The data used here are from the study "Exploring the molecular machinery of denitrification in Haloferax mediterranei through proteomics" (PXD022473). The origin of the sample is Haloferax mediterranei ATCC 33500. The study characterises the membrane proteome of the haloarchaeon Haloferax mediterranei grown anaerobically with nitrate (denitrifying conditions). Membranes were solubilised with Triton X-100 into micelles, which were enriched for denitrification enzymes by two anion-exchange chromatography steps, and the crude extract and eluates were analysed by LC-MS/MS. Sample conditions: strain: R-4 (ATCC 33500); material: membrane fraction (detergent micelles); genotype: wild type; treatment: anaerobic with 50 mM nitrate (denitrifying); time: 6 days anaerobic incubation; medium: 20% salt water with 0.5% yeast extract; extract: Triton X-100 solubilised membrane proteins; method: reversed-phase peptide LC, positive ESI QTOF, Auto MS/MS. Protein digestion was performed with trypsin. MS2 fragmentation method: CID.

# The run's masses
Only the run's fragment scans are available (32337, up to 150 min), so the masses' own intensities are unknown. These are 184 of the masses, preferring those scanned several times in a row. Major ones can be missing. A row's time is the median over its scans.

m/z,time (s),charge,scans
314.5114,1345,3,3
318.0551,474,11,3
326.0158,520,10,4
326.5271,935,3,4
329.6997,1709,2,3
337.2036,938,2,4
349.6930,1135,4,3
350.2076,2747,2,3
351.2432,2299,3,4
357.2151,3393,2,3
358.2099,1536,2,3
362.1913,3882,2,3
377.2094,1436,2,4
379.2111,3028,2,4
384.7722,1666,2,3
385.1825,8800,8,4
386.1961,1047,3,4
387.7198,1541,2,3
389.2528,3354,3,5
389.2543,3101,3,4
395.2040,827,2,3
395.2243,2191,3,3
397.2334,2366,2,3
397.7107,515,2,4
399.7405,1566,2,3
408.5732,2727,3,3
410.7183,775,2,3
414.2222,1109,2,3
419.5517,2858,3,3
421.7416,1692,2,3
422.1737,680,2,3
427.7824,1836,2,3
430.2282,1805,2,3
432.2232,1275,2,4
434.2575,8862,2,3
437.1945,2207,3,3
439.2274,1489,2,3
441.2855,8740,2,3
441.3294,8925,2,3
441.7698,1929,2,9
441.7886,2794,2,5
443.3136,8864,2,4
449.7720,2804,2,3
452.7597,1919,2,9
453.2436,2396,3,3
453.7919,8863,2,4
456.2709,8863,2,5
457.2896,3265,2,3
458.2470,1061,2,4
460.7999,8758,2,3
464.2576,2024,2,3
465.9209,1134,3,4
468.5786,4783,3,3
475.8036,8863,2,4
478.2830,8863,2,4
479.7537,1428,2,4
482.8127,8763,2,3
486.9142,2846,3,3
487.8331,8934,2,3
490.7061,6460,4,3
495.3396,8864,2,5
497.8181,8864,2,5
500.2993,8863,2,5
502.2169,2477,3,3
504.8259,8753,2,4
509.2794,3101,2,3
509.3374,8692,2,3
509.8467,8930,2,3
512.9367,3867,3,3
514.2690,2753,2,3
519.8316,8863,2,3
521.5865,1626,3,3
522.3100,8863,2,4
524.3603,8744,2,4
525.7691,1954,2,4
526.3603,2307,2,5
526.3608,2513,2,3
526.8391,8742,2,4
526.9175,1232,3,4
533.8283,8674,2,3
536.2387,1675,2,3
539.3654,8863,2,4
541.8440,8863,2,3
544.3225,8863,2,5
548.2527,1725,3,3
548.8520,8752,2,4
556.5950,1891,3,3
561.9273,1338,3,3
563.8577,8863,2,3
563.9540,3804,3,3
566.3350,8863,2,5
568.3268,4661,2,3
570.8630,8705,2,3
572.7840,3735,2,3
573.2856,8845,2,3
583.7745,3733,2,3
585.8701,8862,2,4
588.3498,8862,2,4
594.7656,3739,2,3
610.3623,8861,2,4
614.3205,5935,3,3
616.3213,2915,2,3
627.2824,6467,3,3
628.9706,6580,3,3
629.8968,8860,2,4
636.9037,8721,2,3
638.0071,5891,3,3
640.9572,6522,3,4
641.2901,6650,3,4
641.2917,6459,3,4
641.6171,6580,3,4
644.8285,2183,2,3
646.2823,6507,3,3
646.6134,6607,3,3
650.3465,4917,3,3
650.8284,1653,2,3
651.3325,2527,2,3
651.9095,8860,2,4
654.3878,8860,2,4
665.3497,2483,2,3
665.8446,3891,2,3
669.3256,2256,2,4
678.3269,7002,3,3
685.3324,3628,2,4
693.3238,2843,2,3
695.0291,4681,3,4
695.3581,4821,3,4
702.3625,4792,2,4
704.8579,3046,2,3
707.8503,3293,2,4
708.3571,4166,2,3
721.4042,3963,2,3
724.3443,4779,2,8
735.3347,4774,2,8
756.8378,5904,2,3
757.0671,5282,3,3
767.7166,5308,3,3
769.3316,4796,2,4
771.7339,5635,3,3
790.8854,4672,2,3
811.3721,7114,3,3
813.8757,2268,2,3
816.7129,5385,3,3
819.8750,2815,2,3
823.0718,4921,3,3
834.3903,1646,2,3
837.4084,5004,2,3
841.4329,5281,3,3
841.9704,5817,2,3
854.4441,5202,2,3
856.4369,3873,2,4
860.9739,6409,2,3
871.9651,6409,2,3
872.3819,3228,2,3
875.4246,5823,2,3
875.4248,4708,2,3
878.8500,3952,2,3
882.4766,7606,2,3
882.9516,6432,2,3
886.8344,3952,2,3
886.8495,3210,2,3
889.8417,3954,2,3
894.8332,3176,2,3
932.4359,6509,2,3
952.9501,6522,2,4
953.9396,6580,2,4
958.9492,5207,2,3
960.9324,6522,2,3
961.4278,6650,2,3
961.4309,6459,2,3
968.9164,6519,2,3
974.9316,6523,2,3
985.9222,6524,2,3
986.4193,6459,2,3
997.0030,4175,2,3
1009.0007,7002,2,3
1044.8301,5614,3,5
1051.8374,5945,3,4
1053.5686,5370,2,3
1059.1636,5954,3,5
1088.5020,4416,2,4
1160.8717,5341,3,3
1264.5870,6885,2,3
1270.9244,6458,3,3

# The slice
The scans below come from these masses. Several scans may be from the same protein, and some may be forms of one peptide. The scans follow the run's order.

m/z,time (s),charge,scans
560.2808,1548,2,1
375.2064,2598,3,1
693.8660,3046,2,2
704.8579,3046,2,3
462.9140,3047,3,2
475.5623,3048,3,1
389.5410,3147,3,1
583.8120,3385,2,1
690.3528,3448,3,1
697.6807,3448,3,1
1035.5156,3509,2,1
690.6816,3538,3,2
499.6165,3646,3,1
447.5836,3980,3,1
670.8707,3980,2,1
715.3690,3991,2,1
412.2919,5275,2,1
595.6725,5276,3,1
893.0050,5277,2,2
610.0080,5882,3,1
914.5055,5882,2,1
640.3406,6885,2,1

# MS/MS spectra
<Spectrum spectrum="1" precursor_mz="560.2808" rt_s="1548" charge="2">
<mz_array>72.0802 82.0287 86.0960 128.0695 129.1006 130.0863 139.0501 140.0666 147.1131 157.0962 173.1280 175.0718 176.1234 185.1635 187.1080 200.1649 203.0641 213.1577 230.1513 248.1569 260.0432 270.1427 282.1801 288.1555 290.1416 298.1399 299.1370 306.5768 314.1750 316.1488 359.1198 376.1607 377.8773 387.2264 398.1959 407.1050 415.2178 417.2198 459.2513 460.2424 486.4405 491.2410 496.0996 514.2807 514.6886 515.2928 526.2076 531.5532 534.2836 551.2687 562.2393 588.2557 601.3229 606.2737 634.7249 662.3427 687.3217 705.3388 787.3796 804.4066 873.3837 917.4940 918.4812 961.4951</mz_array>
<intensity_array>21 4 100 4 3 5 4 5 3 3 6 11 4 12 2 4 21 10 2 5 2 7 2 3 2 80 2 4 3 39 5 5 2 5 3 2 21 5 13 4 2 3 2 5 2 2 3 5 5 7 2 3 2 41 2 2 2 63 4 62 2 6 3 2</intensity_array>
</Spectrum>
Putative IDs:
* DSIVVDNETK [99%]
From: Small ribosomal subunit protein eS4 (rps4E, I3R7P7)
Fragment annotation: 72.08 [imm. V]; 86.10 [imm. L/I]; 129.10 [y_1-H2O]; 130.09 [y_1-NH3]; 147.11 [y_1]; 175.07 [a_2]; 185.16 [int. IV-CO]; 203.06 [b_2]; 213.16 [int. IV]; 230.15 [y_2-H2O]; 248.16 [y_2]; 288.16 [a_3]; 298.14 [b_3-H2O]; 316.15 [b_3]; 359.12 [int. DNE]; 415.22 [b_4]; 459.25 [y_8^2]; 491.24 [y_4]; 514.28 [b_5]; 551.27 [precursor-H2O^2]; 588.26 [y_5-H2O]; 606.27 [y_5]; 687.32 [y_6-H2O]; 705.34 [y_6]; 787.38 [y_7-NH3]; 804.41 [y_7]; 917.49 [y_8]

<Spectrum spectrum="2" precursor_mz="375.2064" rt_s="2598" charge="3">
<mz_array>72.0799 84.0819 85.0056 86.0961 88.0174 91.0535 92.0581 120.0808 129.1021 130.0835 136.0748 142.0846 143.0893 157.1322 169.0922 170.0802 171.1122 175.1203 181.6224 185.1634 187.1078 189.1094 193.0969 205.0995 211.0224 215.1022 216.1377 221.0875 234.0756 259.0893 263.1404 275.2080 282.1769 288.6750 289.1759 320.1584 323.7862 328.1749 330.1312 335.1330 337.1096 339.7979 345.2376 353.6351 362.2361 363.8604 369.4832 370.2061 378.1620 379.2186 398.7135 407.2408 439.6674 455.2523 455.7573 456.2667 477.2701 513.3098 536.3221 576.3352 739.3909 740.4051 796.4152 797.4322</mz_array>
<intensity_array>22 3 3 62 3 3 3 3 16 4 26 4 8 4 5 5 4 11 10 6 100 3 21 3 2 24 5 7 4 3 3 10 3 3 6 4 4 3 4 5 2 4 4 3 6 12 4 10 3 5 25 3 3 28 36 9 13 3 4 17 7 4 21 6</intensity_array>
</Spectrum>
Putative IDs:
* DVLGYVDSKK [99%]
From: Small ribosomal subunit protein eS4 (rps4E, I3R7P7)
Fragment annotation: 72.08 [imm. V]; 84.08 [imm. K-NH3]; 86.10 [imm. L/I]; 129.10 [y_1-H2O]; 136.07 [imm. Y]; 171.11 [int. LG]; 181.62 [y_3^2]; 187.11 [a_2]; 215.10 [b_2]; 263.14 [int. YV]; 275.21 [y_2]; 288.68 [y_5^2]; 320.16 [int. GYV]; 362.24 [y_3]; 370.21 [y_6^2]; 398.71 [y_7^2]; 455.25 [y_8^2]; 477.27 [y_4]; 576.34 [y_5]; 739.39 [y_6]; 796.42 [y_7]

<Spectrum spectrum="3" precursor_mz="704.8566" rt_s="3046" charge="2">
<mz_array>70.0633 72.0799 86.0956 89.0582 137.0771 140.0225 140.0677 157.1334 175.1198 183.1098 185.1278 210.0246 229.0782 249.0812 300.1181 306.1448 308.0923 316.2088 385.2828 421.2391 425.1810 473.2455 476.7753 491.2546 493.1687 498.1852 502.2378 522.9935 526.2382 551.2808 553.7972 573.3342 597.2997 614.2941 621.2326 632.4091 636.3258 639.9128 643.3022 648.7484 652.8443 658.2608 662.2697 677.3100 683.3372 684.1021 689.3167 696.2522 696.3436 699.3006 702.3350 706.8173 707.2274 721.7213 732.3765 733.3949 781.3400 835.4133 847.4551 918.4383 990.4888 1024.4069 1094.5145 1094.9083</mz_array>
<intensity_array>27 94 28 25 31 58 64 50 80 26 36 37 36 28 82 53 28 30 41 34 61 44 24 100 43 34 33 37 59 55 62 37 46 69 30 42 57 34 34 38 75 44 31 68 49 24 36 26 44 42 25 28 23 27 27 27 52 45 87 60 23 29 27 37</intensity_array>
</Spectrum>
Putative IDs: unknown

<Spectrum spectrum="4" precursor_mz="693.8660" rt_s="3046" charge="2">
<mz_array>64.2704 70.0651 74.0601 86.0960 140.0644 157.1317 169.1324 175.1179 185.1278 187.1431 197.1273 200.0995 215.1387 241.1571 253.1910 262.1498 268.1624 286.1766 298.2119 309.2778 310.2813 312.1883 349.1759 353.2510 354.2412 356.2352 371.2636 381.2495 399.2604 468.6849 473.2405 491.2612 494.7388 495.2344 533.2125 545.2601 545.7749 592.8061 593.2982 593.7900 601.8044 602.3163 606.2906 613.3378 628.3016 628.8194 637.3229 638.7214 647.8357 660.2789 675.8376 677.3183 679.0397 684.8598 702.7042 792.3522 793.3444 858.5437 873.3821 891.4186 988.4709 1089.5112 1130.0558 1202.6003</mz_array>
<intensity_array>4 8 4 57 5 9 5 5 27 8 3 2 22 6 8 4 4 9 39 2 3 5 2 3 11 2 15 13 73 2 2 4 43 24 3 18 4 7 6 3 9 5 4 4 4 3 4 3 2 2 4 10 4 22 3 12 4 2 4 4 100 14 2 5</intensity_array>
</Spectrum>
Putative IDs:
* LALTPVDADAASSR [99%]
From: Small ribosomal subunit protein eS4 (rps4E, I3R7P7)
Fragment annotation: 70.07 [imm. P]; 74.06 [imm. T]; 86.10 [imm. L/I]; 157.13 [a_2]; 169.13 [int. PV-CO]; 175.12 [y_1]; 185.13 [b_2]; 187.14 [int. LT-CO]; 197.13 [int. PV]; 215.14 [int. LT]; 262.15 [y_2]; 286.18 [int. ALT]; 298.21 [b_3]; 371.26 [a_4]; 381.25 [b_4-H2O]; 399.26 [b_4]; 473.24 [y_5-H2O]; 491.26 [y_5]; 494.74 [y_10^2]; 545.26 [y_11^2]; 592.81 [y_12-H2O^2]; 593.30 [y_12-NH3^2]; 601.80 [y_12^2]; 606.29 [y_6]; 628.82 [y_13-NH3^2]; 637.32 [y_13^2]; 677.32 [y_7]; 684.86 [precursor-H2O^2]; 792.35 [y_8]; 891.42 [y_9]; 988.47 [y_10]; 1089.51 [y_11]; 1202.60 [y_12]

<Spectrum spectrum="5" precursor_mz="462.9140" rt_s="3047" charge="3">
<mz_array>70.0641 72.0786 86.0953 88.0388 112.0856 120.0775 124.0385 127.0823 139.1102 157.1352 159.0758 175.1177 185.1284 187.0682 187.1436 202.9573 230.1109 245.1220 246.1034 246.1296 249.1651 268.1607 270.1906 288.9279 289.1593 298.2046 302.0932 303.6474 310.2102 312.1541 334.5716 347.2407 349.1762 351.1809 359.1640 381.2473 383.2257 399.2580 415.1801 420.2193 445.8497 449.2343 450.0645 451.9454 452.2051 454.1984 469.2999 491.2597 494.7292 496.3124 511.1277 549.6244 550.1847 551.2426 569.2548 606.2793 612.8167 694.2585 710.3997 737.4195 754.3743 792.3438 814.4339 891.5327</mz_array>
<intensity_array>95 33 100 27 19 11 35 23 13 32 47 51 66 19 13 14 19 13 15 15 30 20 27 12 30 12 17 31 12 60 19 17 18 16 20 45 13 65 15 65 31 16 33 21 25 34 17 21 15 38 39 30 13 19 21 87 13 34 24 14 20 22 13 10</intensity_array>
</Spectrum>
Same neutral mass as scan 4, at another charge and at about the same time. The peaks in common include scan 4's b_2, b_4, y_1, y_5, y_6, y_8 and y_10^2.
Putative IDs:
* LALTPVDADAASSR [99%]
From: Small ribosomal subunit protein eS4 (rps4E, I3R7P7)
Fragment annotation: 70.06 [imm. P]; 72.08 [imm. V]; 86.10 [imm. L/I]; 88.04 [imm. D]; 112.09 [imm. R-NH3]; 157.14 [a_2]; 159.08 [int. AS]; 175.12 [y_1]; 185.13 [b_2]; 187.07 [int. DA]; 230.11 [int. AAS]; 245.12 [y_2-NH3]; 246.13 [y_5^2]; 303.65 [y_6^2]; 312.15 [int. PVD]; 349.18 [y_3]; 381.25 [b_4-H2O]; 383.23 [int. ALTP]; 399.26 [b_4]; 420.22 [y_4]; 491.26 [y_5]; 494.73 [y_10^2]; 496.31 [b_5]; 569.25 [int. PVDADA]; 606.28 [y_6]; 710.40 [b_7]; 792.34 [y_8]

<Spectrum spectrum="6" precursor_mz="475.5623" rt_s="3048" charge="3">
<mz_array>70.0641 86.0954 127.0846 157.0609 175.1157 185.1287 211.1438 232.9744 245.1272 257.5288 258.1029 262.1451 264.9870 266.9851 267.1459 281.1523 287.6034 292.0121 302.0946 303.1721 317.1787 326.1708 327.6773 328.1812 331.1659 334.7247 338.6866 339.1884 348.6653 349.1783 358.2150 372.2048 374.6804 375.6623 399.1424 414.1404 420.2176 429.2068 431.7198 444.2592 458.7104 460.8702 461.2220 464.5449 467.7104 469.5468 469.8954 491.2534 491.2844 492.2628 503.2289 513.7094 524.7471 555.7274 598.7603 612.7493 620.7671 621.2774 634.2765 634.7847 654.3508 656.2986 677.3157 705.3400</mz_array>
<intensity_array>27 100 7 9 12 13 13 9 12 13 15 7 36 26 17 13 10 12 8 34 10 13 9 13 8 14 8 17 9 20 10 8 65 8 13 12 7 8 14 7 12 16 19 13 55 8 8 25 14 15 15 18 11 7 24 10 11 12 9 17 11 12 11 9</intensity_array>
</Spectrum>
Compared with scan 5, this peptide measures about 37.94 Da heavier. Shared peaks include scan 5's b_2, y_1, y_3, y_4 and y_5. Moved by the same mass, divided by the ion's charge: scan 5's y_10^2 to 513.71.
Putative IDs:
* LALTPVDADAASSR + a calcium ion in place of two protons (+37.947 Da) (site open) [90%]
From: Small ribosomal subunit protein eS4 (rps4E, I3R7P7)
Fragment annotation: 70.06 [imm. P]; 86.10 [imm. L/I]; 175.12 [y_1]; 185.13 [b_2]; 245.13 [y_2-NH3]; 262.15 [y_2]; 331.17 [y_3-H2O]; 349.18 [y_3]; 420.22 [y_4]; 469.55 [precursor-H2O^3]; 491.25 [y_5]; 513.71 [y_10^2]; 555.73 [y_11-NH3^2]; 620.77 [y_12^2]; 656.30 [y_13^2]; 677.32 [y_7]

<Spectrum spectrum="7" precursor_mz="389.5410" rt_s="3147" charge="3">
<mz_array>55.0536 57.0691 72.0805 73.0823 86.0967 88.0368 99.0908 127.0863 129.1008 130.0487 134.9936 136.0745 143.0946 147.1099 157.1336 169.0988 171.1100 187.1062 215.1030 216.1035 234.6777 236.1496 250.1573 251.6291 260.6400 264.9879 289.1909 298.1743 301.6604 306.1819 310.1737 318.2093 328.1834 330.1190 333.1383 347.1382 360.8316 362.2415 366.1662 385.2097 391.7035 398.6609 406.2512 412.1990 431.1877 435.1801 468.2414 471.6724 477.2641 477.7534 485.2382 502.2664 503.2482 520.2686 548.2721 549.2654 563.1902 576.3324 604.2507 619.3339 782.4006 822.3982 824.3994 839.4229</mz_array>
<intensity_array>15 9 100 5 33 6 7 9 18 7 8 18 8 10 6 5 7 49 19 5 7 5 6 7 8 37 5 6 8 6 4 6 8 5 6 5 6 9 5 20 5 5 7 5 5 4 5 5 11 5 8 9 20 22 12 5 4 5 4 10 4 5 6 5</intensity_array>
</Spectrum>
Against scan 2, the neutral mass is about 43.00 Da heavier. The peaks in common include that scan's b_2. Shifted by that mass, divided by the ion's charge: that scan's y_2 to 318.21, y_4 to 520.27, y_5 to 619.33, y_5^2 to 310.17, y_6 to 782.40.
Putative IDs:
* DVLGYVDSK[Carbamyl]K [85%]
From: Small ribosomal subunit protein eS4 (rps4E, I3R7P7)
Fragment annotation: 72.08 [imm. V]; 73.08 [imm. V+i]; 86.10 [imm. L/I]; 129.10 [y_1-H2O]; 136.07 [imm. Y]; 147.11 [y_1]; 171.11 [int. LG]; 187.11 [a_2]; 215.10 [b_2]; 260.64 [y_4^2]; 301.66 [y_5-NH3^2]; 310.17 [y_5^2]; 318.21 [y_2]; 328.18 [b_3]; 385.21 [b_4]; 391.70 [y_6^2]; 468.24 [y_8-NH3^2]; 502.27 [y_4-H2O]; 503.25 [y_4-NH3]; 520.27 [y_4]; 548.27 [b_5]; 619.33 [y_5]; 782.40 [y_6]; 822.40 [y_7-NH3]; 839.42 [y_7]

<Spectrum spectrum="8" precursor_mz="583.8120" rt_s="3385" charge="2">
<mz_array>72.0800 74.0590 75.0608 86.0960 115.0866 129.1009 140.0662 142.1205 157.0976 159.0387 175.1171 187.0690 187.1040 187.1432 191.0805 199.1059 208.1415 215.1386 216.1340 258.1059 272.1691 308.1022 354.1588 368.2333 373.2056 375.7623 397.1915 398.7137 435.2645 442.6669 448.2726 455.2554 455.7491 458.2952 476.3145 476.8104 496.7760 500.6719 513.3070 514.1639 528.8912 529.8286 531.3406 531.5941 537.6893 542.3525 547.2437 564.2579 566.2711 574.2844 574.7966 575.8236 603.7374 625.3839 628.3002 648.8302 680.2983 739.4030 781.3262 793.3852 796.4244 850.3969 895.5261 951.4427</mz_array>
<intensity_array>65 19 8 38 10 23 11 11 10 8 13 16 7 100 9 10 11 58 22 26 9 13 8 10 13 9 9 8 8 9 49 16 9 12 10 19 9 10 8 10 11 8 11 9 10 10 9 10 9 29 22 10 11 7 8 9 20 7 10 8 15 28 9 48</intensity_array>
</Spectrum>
Putative IDs: no confident match

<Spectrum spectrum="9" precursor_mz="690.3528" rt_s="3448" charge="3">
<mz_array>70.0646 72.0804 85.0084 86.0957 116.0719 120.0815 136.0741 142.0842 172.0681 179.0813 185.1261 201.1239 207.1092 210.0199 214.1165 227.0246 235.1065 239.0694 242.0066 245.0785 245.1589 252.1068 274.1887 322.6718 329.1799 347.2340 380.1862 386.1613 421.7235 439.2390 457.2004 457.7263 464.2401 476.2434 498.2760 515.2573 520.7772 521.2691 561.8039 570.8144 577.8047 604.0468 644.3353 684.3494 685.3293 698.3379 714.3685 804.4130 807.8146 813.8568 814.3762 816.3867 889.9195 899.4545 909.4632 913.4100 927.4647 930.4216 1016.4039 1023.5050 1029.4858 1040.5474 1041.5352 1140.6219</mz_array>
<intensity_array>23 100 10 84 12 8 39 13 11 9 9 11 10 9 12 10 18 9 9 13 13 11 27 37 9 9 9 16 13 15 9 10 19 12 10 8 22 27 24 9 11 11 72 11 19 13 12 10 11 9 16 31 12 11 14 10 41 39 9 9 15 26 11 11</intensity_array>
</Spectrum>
Putative IDs:
* YALNHQSILVNGDPASDVR [99%]
From: Small ribosomal subunit protein eS4 (rps4E, I3R7P7)
Fragment annotation: 70.06 [imm. P]; 72.08 [imm. V]; 86.10 [imm. L/I]; 136.07 [imm. Y]; 185.13 [int. AL]; 201.12 [int. SI]; 207.11 [a_2]; 214.12 [int. VN]; 235.11 [b_2]; 252.11 [int. NH]; 274.19 [y_2]; 322.67 [y_6^2]; 329.18 [int. QSI]; 380.19 [y_7^2]; 457.20 [y_9-NH3^2]; 464.24 [b_8^2]; 476.24 [y_4]; 515.26 [y_10^2]; 520.78 [b_9^2]; 561.80 [b_10-NH3^2]; 644.34 [y_6]; 684.35 [precursor-H2O^3]; 804.41 [y_15^2]; 814.38 [b_7]; 816.39 [y_8]; 889.92 [b_17-NH3^2]; 909.46 [b_8-H2O]; 913.41 [y_9-NH3]; 927.46 [b_8]; 930.42 [y_9]; 1029.49 [y_10]; 1040.55 [b_9]

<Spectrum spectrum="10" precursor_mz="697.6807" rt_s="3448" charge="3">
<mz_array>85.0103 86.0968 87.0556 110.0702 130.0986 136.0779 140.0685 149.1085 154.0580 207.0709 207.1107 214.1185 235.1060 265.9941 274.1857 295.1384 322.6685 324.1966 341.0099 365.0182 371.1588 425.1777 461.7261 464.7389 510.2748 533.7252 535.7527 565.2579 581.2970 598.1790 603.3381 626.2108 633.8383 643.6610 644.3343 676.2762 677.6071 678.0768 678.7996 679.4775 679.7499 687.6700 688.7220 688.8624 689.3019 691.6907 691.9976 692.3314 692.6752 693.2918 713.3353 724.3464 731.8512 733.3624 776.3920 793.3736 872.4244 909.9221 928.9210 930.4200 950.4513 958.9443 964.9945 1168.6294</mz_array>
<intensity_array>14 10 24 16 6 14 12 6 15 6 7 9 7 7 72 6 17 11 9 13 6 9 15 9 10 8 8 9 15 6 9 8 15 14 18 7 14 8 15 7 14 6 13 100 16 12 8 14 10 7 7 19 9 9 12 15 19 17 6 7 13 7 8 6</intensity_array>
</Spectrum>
Putative IDs: unidentified

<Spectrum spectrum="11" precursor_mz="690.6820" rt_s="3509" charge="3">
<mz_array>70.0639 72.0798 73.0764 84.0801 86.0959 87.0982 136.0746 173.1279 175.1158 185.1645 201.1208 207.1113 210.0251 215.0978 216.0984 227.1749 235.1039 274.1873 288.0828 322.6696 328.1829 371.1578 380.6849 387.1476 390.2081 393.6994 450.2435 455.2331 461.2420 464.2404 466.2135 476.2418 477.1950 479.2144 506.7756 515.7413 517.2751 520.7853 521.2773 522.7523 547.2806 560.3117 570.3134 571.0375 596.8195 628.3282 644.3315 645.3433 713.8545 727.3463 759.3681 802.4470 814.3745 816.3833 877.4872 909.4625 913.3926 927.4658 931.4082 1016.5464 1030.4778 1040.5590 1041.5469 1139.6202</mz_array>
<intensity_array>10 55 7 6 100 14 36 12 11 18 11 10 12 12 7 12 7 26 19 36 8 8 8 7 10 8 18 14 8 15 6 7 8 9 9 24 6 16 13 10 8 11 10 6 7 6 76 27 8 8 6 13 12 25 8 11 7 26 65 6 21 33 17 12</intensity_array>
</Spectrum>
Relative to scan 9, the neutral mass is about 0.99 Da heavier. Recurring here: that scan's b_8^2, b_9, b_9^2, y_2, y_4, y_6, y_6^2 and y_8. Moved by the same mass, divided by the ion's charge: scan 9's y_9 to 931.41, y_10 to 1030.48, y_10^2 to 515.74.
Putative IDs:
* YALNHQSILVN[Deamidated]GDPASDVR [99%]
From: Small ribosomal subunit protein eS4 (rps4E, I3R7P7)
Fragment annotation: 70.06 [imm. P]; 72.08 [imm. V]; 86.10 [imm. L/I]; 87.10 [imm. L/I+i]; 136.07 [imm. Y]; 173.13 [int. SI-CO]; 175.12 [y_1]; 201.12 [int. SI]; 207.11 [a_2]; 216.10 [int. QS]; 227.17 [int. IL]; 235.10 [b_2]; 274.19 [y_2]; 288.08 [int. N[Deamidated]GD]; 322.67 [y_6^2]; 371.16 [int. DPAS]; 387.15 [int. VN[Deamidated]GD]; 455.23 [b_8-H2O^2]; 464.24 [b_8^2]; 466.21 [y_9^2]; 476.24 [y_4]; 515.74 [y_10^2]; 520.79 [b_9^2]; 547.28 [y_5]; 570.31 [b_10^2]; 644.33 [y_6]; 713.85 [b_13^2]; 727.35 [b_6]; 759.37 [y_7]; 814.37 [b_7]; 816.38 [y_8]; 909.46 [b_8-H2O]; 913.39 [y_9-H2O]; 927.47 [b_8]; 931.41 [y_9]; 1030.48 [y_10]; 1040.56 [b_9]; 1139.62 [b_10]

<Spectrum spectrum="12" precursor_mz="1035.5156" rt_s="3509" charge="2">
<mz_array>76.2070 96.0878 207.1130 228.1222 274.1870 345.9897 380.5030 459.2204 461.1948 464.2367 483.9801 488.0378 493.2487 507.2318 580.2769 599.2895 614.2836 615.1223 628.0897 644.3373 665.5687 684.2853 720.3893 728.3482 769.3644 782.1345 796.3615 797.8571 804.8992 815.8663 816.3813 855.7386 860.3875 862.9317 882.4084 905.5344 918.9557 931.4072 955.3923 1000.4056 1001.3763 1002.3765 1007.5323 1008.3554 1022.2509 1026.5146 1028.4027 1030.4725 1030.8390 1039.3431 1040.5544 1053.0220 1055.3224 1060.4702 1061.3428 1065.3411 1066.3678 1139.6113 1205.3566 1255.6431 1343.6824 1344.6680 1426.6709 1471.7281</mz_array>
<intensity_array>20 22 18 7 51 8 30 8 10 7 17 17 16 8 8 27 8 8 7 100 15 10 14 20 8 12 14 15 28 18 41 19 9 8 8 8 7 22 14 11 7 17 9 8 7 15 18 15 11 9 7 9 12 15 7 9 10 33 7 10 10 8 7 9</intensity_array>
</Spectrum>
The same neutral mass as scan 11, at another charge and at about the same time. Recurring here: that scan's b_9, b_10, y_2, y_6, y_8, y_9 and y_10.
Putative IDs:
* YALNHQSILVN[Deamidated]GDPASDVR [90%]
From: Small ribosomal subunit protein eS4 (rps4E, I3R7P7)
Fragment annotation: 207.11 [a_2]; 274.19 [y_2]; 459.22 [y_4-NH3]; 493.25 [int. LNHQ]; 507.23 [y_10-NH3^2]; 599.29 [b_5]; 644.34 [y_6]; 796.36 [b_7-H2O]; 804.90 [y_15^2]; 816.38 [y_8]; 931.41 [y_9]; 1026.51 [precursor-H2O^2]; 1030.47 [y_10]; 1040.55 [b_9]; 1139.61 [b_10]; 1343.68 [y_13]; 1426.67 [b_13]; 1471.73 [y_14]

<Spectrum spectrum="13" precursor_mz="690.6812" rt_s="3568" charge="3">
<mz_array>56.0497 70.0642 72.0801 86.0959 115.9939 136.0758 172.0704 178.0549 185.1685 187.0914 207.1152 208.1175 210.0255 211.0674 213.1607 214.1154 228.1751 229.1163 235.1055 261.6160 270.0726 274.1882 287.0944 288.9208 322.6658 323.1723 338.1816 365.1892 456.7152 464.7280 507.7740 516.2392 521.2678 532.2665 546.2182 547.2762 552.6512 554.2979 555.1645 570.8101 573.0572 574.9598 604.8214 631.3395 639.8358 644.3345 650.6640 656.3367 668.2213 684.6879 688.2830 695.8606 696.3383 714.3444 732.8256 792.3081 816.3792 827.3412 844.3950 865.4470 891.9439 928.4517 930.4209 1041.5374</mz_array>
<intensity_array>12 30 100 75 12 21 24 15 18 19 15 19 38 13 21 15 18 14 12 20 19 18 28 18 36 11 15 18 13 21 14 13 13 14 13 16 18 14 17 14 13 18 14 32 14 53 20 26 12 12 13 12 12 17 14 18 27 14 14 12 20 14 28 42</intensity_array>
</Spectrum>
The same precursor as scan 11. A modification may sit on another residue here, which would move the fragments between the two sites. Recurring here: scan 11's b_2, y_2, y_5, y_6, y_6^2 and y_8.
Putative IDs:
* YALN[Deamidated]HQSILVNGDPASDVR [55%]
* YALNHQ[Deamidated]SILVNGDPASDVR [40%]
From: Small ribosomal subunit protein eS4 (rps4E, I3R7P7)
Fragment annotation, assuming the first: 70.06 [imm. P]; 72.08 [imm. V]; 86.10 [imm. L/I]; 136.08 [imm. Y]; 172.07 [int. NG]; 207.12 [a_2]; 213.16 [int. LV]; 229.12 [int. LN[Deamidated]]; 235.11 [b_2]; 274.19 [y_2]; 322.67 [y_6^2]; 456.72 [y_9-H2O^2]; 464.73 [b_8^2]; 521.27 [b_9^2]; 547.28 [y_5]; 570.81 [b_10^2]; 644.33 [y_6]; 656.34 [b_12^2]; 684.69 [precursor-H2O^3]; 816.38 [y_8]; 928.45 [b_8]; 930.42 [y_9]; 1041.54 [b_9]

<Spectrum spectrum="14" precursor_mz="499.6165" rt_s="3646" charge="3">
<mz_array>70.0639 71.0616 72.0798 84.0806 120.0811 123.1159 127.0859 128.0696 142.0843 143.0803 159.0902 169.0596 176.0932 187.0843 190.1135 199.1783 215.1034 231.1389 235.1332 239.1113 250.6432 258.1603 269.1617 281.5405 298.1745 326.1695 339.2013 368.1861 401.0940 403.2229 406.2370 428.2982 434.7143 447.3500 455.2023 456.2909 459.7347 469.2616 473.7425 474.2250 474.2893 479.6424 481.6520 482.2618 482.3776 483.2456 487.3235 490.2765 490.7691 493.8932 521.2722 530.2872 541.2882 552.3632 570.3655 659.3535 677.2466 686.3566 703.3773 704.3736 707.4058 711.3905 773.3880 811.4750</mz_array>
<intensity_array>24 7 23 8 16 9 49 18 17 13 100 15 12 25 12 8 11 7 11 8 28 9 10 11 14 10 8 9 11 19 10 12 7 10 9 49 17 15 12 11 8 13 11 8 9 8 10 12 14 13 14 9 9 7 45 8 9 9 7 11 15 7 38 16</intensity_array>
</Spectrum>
Putative IDs:
* RLSVPK[Carbamyl]SWPVER [40%]
From: Small ribosomal subunit protein eS4 (rps4E, I3R7P7), if the peptide is right
Fragment annotation: 70.06 [imm. P]; 72.08 [imm. V]; 127.09 [b_2-NH3^2]; 159.09 [imm. W]; 250.64 [y_4^2]; 326.17 [int. PVE]; 403.22 [y_3]; 406.24 [b_7^2]; 428.30 [a_4]; 456.29 [b_4]; 482.26 [y_4-H2O]; 483.25 [y_4-NH3]; 490.28 [b_8-H2O^2]; 490.77 [b_8-NH3^2]; 521.27 [y_8^2]; 686.36 [y_5]; 707.41 [b_6-NH3]; 773.39 [y_6]; 811.48 [b_7]

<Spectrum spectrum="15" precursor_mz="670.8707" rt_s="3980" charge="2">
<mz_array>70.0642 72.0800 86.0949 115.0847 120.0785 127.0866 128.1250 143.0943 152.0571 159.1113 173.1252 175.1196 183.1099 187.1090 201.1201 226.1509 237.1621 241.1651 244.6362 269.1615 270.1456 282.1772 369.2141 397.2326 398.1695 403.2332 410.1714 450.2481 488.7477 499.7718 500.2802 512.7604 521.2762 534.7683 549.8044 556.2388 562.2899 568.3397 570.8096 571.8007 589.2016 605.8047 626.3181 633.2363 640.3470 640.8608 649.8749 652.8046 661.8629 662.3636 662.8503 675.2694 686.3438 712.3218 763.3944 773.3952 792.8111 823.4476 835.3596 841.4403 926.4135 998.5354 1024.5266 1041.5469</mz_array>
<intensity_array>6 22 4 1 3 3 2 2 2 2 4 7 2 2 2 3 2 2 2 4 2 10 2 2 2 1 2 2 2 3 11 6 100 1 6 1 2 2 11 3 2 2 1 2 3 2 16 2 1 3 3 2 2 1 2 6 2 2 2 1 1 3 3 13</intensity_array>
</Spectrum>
Putative IDs:
* LSVPK[Carbamyl]SWPVER [90%]
From: Small ribosomal subunit protein eS4 (rps4E, I3R7P7)
Fragment annotation: 70.06 [imm. P]; 72.08 [imm. V]; 86.09 [imm. L/I]; 159.11 [int. SV-CO]; 173.13 [a_2]; 175.12 [y_1]; 183.11 [b_2-H2O]; 187.11 [int. SV]; 201.12 [b_2]; 241.17 [int. PK[Carbamyl]-CO]; 269.16 [int. PK[Carbamyl]]; 282.18 [b_3-H2O]; 403.23 [y_3]; 500.28 [y_4]; 512.76 [y_8-NH3^2]; 521.28 [y_8^2]; 562.29 [y_9-NH3^2]; 568.34 [b_5]; 570.81 [y_9^2]; 605.80 [y_10-NH3^2]; 661.86 [precursor-H2O^2]; 662.36 [precursor-NH3^2]; 773.40 [y_6]; 823.45 [b_7-H2O]; 841.44 [b_7]; 1024.53 [y_8-NH3]; 1041.55 [y_8]

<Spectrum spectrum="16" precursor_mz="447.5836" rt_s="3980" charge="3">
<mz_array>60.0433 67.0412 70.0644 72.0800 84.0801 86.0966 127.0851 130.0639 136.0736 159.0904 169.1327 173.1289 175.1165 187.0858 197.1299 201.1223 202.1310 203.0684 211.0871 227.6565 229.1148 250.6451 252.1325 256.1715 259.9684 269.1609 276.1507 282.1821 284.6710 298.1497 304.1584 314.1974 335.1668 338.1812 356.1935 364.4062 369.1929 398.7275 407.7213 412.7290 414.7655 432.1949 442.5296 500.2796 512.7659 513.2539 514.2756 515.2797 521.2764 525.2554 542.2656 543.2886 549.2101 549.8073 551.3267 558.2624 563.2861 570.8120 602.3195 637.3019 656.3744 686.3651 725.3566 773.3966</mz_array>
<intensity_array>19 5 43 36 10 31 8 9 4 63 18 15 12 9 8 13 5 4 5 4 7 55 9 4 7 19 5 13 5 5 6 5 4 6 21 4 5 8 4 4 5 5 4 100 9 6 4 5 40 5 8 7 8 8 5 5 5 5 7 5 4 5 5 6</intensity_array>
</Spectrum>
The same neutral mass as scan 15, in a different charge state and at about the same time. Recurring here: scan 15's b_2, y_1, y_4, y_6, y_8^2 and y_9^2.
Putative IDs:
* LSVPK[Carbamyl]SWPVER [90%]
From: Small ribosomal subunit protein eS4 (rps4E, I3R7P7)
Fragment annotation: 60.04 [imm. S]; 70.06 [imm. P]; 72.08 [imm. V]; 86.10 [imm. L/I]; 159.09 [imm. W]; 169.13 [int. VP-CO]; 173.13 [a_2]; 175.12 [y_1]; 197.13 [int. VP]; 201.12 [b_2]; 250.65 [y_4^2]; 269.16 [int. PK[Carbamyl]]; 282.18 [b_3-H2O]; 284.67 [b_5^2]; 304.16 [y_2]; 335.17 [y_5-NH3^2]; 338.18 [int. PK[Carbamyl]S-H2O]; 356.19 [int. PK[Carbamyl]S]; 500.28 [y_4]; 512.77 [y_8-NH3^2]; 521.28 [y_8^2]; 551.33 [b_5-NH3]; 570.81 [y_9^2]; 686.37 [y_5]; 773.40 [y_6]

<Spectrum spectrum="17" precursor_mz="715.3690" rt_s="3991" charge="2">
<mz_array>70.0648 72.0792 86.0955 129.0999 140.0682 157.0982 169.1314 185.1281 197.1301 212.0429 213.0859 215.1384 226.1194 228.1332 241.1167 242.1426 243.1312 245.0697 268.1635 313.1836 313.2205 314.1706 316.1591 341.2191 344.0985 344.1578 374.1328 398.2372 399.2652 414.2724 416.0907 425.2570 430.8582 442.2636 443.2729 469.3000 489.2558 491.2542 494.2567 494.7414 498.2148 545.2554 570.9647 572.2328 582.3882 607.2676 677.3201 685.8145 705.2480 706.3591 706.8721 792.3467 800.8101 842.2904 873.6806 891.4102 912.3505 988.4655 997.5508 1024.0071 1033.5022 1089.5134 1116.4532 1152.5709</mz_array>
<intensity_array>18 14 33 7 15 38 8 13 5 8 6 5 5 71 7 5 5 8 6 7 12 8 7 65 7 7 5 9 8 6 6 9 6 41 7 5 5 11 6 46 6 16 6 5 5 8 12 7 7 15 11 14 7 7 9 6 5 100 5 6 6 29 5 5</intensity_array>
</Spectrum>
Against scan 5, the neutral mass is about 43.00 Da heavier. Recurring here: that scan's y_5, y_8 and y_10^2. Moved by the same mass: scan 5's b_2 to 228.13, b_4 to 442.26.
Putative IDs:
* [Carbamyl]-LALTPVDADAASSR [90%]
From: Small ribosomal subunit protein eS4 (rps4E, I3R7P7)
Fragment annotation: 70.06 [imm. P]; 72.08 [imm. V]; 86.10 [imm. L/I]; 129.10 [a_1]; 157.10 [b_1]; 185.13 [int. AL]; 215.14 [int. LT]; 228.13 [b_2]; 313.22 [a_3]; 341.22 [b_3]; 414.27 [a_4]; 442.26 [b_4]; 491.25 [y_5]; 494.74 [y_10^2]; 498.21 [int. PVDAD]; 545.26 [y_11^2]; 677.32 [y_7]; 706.36 [precursor-H2O^2]; 792.35 [y_8]; 891.41 [y_9]; 988.47 [y_10]; 1089.51 [y_11]

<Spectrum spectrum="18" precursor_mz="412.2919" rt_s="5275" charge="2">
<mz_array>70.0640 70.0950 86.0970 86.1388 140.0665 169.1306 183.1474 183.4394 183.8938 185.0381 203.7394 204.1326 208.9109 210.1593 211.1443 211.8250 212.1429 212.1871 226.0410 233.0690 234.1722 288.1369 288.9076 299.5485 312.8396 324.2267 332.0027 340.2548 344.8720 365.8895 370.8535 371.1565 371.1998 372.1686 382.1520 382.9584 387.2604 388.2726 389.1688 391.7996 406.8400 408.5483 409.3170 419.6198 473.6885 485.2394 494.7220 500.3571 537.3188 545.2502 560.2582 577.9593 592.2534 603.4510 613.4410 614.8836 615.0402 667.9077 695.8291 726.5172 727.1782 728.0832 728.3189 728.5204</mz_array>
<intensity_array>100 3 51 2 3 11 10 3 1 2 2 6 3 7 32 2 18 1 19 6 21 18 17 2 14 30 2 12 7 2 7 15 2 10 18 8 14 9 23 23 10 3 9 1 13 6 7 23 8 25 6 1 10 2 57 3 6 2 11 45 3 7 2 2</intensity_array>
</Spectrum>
Putative IDs:
* PLLIVLR [55%]
* PILVLIR [10%]
From: Small ribosomal subunit protein eS4 (rps4E, I3R7P7), if the peptide is right
Fragment annotation, assuming the first: 70.06 [imm. P]; 86.10 [imm. L/I]; 183.15 [a_2]; 211.14 [b_2]; 324.23 [b_3]; 500.36 [y_4]; 613.44 [y_5]; 726.52 [y_6]

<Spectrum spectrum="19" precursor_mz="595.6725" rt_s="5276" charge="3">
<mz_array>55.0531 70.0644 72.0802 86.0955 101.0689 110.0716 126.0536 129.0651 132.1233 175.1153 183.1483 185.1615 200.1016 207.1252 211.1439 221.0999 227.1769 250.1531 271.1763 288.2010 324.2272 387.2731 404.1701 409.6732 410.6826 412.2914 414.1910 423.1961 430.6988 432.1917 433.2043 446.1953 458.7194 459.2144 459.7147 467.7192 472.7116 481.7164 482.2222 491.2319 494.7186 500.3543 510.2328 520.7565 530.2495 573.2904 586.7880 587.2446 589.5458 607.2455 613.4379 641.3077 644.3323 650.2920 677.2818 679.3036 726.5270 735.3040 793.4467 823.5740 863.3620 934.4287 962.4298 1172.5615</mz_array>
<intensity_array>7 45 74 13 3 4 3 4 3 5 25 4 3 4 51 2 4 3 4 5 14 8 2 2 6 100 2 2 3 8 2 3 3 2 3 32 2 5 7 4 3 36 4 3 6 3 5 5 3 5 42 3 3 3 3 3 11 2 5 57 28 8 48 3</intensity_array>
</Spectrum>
Putative IDs:
* AGAGPHGEEGVPLLIVLR [99%]
From: Small ribosomal subunit protein eS4 (rps4E, I3R7P7)
Fragment annotation: 70.06 [imm. P]; 72.08 [imm. V]; 86.10 [imm. L/I]; 110.07 [imm. H]; 129.07 [b_2]; 183.15 [int. PL-CO]; 200.10 [b_3]; 211.14 [int. PL]; 227.18 [int. LL]; 271.18 [y_2-NH3]; 288.20 [y_2]; 324.23 [int. PLL]; 387.27 [y_3]; 412.29 [y_7^2]; 432.19 [b_10^2]; 472.71 [b_11-H2O^2]; 481.72 [b_11^2]; 491.23 [b_6]; 500.35 [y_4]; 530.25 [b_12^2]; 586.79 [b_13^2]; 607.25 [int. PHGEEG]; 613.44 [y_5]; 726.53 [y_6]; 793.45 [y_15^2]; 823.57 [y_7]; 863.36 [b_10]; 934.43 [a_11]; 962.43 [b_11]; 1172.56 [b_13]

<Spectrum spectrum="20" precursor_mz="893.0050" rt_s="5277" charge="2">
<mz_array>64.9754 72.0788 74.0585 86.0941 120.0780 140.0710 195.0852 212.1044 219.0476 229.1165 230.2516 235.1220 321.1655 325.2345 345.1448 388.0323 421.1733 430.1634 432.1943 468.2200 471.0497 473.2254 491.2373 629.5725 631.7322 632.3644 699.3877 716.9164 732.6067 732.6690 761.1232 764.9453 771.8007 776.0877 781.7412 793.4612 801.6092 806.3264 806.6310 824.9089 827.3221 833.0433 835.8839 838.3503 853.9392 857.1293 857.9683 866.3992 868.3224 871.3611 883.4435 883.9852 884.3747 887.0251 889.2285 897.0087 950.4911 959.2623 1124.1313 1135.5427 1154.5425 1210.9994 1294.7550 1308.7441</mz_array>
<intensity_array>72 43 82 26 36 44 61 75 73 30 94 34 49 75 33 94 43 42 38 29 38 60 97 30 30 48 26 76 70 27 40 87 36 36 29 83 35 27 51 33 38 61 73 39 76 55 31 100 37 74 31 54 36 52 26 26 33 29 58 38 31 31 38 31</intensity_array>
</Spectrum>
Same neutral mass as scan 19, in a different charge state and at about the same time. Recurring here: that scan's b_6, b_10^2 and y_15^2.
Putative IDs:
* AGAGPHGEEGVPLLIVLR [60%]
From: Small ribosomal subunit protein eS4 (rps4E, I3R7P7), if the peptide is right
Fragment annotation: 72.08 [imm. V]; 86.09 [imm. L/I]; 432.19 [b_10^2]; 473.23 [b_6-H2O]; 491.24 [b_6]; 764.95 [y_14^2]; 793.46 [y_15^2]; 883.99 [precursor-H2O^2]; 1154.54 [b_13-H2O]; 1294.76 [y_12]

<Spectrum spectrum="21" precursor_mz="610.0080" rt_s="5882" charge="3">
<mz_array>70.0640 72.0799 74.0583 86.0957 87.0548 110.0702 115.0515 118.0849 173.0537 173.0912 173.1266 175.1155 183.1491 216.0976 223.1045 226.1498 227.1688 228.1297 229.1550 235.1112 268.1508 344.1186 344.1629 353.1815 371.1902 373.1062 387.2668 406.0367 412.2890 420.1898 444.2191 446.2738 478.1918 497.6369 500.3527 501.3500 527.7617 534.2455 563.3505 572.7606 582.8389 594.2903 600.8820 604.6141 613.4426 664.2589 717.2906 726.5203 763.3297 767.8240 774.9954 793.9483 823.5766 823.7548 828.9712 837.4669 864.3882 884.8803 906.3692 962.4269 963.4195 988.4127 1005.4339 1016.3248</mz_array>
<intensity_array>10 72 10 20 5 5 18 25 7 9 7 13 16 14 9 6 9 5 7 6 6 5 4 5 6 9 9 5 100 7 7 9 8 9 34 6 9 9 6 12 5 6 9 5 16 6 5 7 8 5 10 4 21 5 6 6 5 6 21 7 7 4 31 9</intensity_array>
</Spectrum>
Against scan 19, the neutral mass is about 43.01 Da heavier. The peaks in common include scan 19's y_3, y_4, y_5, y_6, y_7 and y_7^2. Moved by the same mass: scan 19's b_6 to 534.25, b_10 to 906.37, b_11 to 1005.43.
Putative IDs:
* [Carbamyl]-AGAGPHGEEGVPLLIVLR [80%]
From: Small ribosomal subunit protein eS4 (rps4E, I3R7P7), if the peptide is right
Fragment annotation: 70.06 [imm. P]; 72.08 [imm. V]; 86.10 [imm. L/I]; 87.05 [a_1]; 110.07 [imm. H]; 115.05 [b_1]; 175.12 [y_1]; 387.27 [y_3]; 412.29 [y_7^2]; 500.35 [y_4]; 534.25 [b_6]; 613.44 [y_5]; 726.52 [y_6]; 823.58 [y_7]; 828.97 [y_16^2]; 906.37 [b_10]; 1005.43 [b_11]

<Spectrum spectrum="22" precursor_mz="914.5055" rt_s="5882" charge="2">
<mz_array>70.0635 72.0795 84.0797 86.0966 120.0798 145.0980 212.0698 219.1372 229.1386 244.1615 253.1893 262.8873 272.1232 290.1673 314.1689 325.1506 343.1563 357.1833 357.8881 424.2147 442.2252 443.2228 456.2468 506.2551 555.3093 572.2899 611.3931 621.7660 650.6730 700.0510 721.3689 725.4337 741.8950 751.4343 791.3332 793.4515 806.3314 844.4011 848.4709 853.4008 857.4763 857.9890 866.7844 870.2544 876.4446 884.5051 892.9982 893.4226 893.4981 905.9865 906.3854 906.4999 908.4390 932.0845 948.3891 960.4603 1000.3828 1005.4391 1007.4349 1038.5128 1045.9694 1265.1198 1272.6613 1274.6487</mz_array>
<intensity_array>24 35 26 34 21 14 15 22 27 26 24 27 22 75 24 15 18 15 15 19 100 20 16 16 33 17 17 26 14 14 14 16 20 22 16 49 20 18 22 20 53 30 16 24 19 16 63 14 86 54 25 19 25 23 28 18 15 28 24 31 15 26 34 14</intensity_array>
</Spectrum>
Putative IDs: none found

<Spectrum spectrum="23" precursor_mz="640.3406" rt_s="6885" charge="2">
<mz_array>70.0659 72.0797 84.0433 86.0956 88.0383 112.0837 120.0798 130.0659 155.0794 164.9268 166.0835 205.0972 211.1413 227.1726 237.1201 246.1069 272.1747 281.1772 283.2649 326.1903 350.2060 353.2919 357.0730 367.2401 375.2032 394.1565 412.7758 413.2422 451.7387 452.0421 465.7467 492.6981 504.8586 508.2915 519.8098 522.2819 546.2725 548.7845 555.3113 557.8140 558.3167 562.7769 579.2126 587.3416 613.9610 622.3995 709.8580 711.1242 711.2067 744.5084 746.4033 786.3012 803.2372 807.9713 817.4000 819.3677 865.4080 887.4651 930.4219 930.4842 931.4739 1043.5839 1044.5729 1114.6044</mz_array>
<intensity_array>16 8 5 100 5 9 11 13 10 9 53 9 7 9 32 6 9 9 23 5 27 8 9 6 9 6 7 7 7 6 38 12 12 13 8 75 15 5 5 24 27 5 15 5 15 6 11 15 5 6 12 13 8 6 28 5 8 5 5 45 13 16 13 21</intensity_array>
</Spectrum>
Putative IDs:
* RPIGMFDILAF [90%]
From: Small ribosomal subunit protein eS4 (rps4E, I3R7P7)
Fragment annotation: 70.07 [imm. P]; 86.10 [imm. L/I]; 88.04 [imm. D]; 120.08 [imm. F]; 166.08 [y_1]; 211.14 [int. PI]; 227.17 [int. IL]; 237.12 [y_2]; 350.21 [y_3]; 367.24 [b_3]; 465.75 [b_8^2]; 522.28 [b_9^2]; 546.27 [int. PIGMF]; 555.31 [b_5]; 557.81 [b_10^2]; 558.32 [b_10^2+i]; 817.40 [b_7]; 930.48 [b_8]; 1043.58 [b_9]; 1114.60 [b_10]

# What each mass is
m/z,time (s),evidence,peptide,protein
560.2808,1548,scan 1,DSIVVDNETK,rps4E
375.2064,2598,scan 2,DVLGYVDSKK,rps4E
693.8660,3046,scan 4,LALTPVDADAASSR,rps4E
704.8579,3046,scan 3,unknown,-
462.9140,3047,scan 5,LALTPVDADAASSR,rps4E
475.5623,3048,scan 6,LALTPVDADAASSR with a calcium ion in place of two protons (+37.947 Da); the site is not settled,rps4E
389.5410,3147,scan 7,DVLGYVDSK[Carbamyl]K,rps4E
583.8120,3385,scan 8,unknown,-
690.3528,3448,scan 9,YALNHQSILVNGDPASDVR,rps4E
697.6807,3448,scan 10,unknown,-
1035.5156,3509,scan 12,YALNHQSILVN[Deamidated]GDPASDVR,rps4E
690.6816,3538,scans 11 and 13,YALNHQSILVN[Deamidated]GDPASDVR,rps4E
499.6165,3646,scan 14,RLSVPK[Carbamyl]SWPVER (only a guess),"rps4E, if the peptide is right"
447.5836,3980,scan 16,LSVPK[Carbamyl]SWPVER,rps4E
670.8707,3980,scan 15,LSVPK[Carbamyl]SWPVER,rps4E
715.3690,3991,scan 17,[Carbamyl]-LALTPVDADAASSR,rps4E
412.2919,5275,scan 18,PLLIVLR (uncertain),"rps4E, if the peptide is right"
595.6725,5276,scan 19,AGAGPHGEEGVPLLIVLR,rps4E
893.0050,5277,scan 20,AGAGPHGEEGVPLLIVLR (uncertain),"rps4E, if the peptide is right"
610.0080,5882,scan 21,[Carbamyl]-AGAGPHGEEGVPLLIVLR (uncertain),"rps4E, if the peptide is right"
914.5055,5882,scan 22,unknown,-
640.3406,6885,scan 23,RPIGMFDILAF,rps4E

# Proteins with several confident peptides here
- Scans 1, 2, 4, 5, 6, 7, 9, 11, 12, 13, 15, 16, 17, 19 and 23: 7 peptides of Small ribosomal subunit protein eS4 (rps4E, I3R7P7). These scans cover residues 8-18, 27-54, 58-87, 104-117 and 154-163 of its 233 residues. Scans 14, 18, 20 and 21 may belong here too.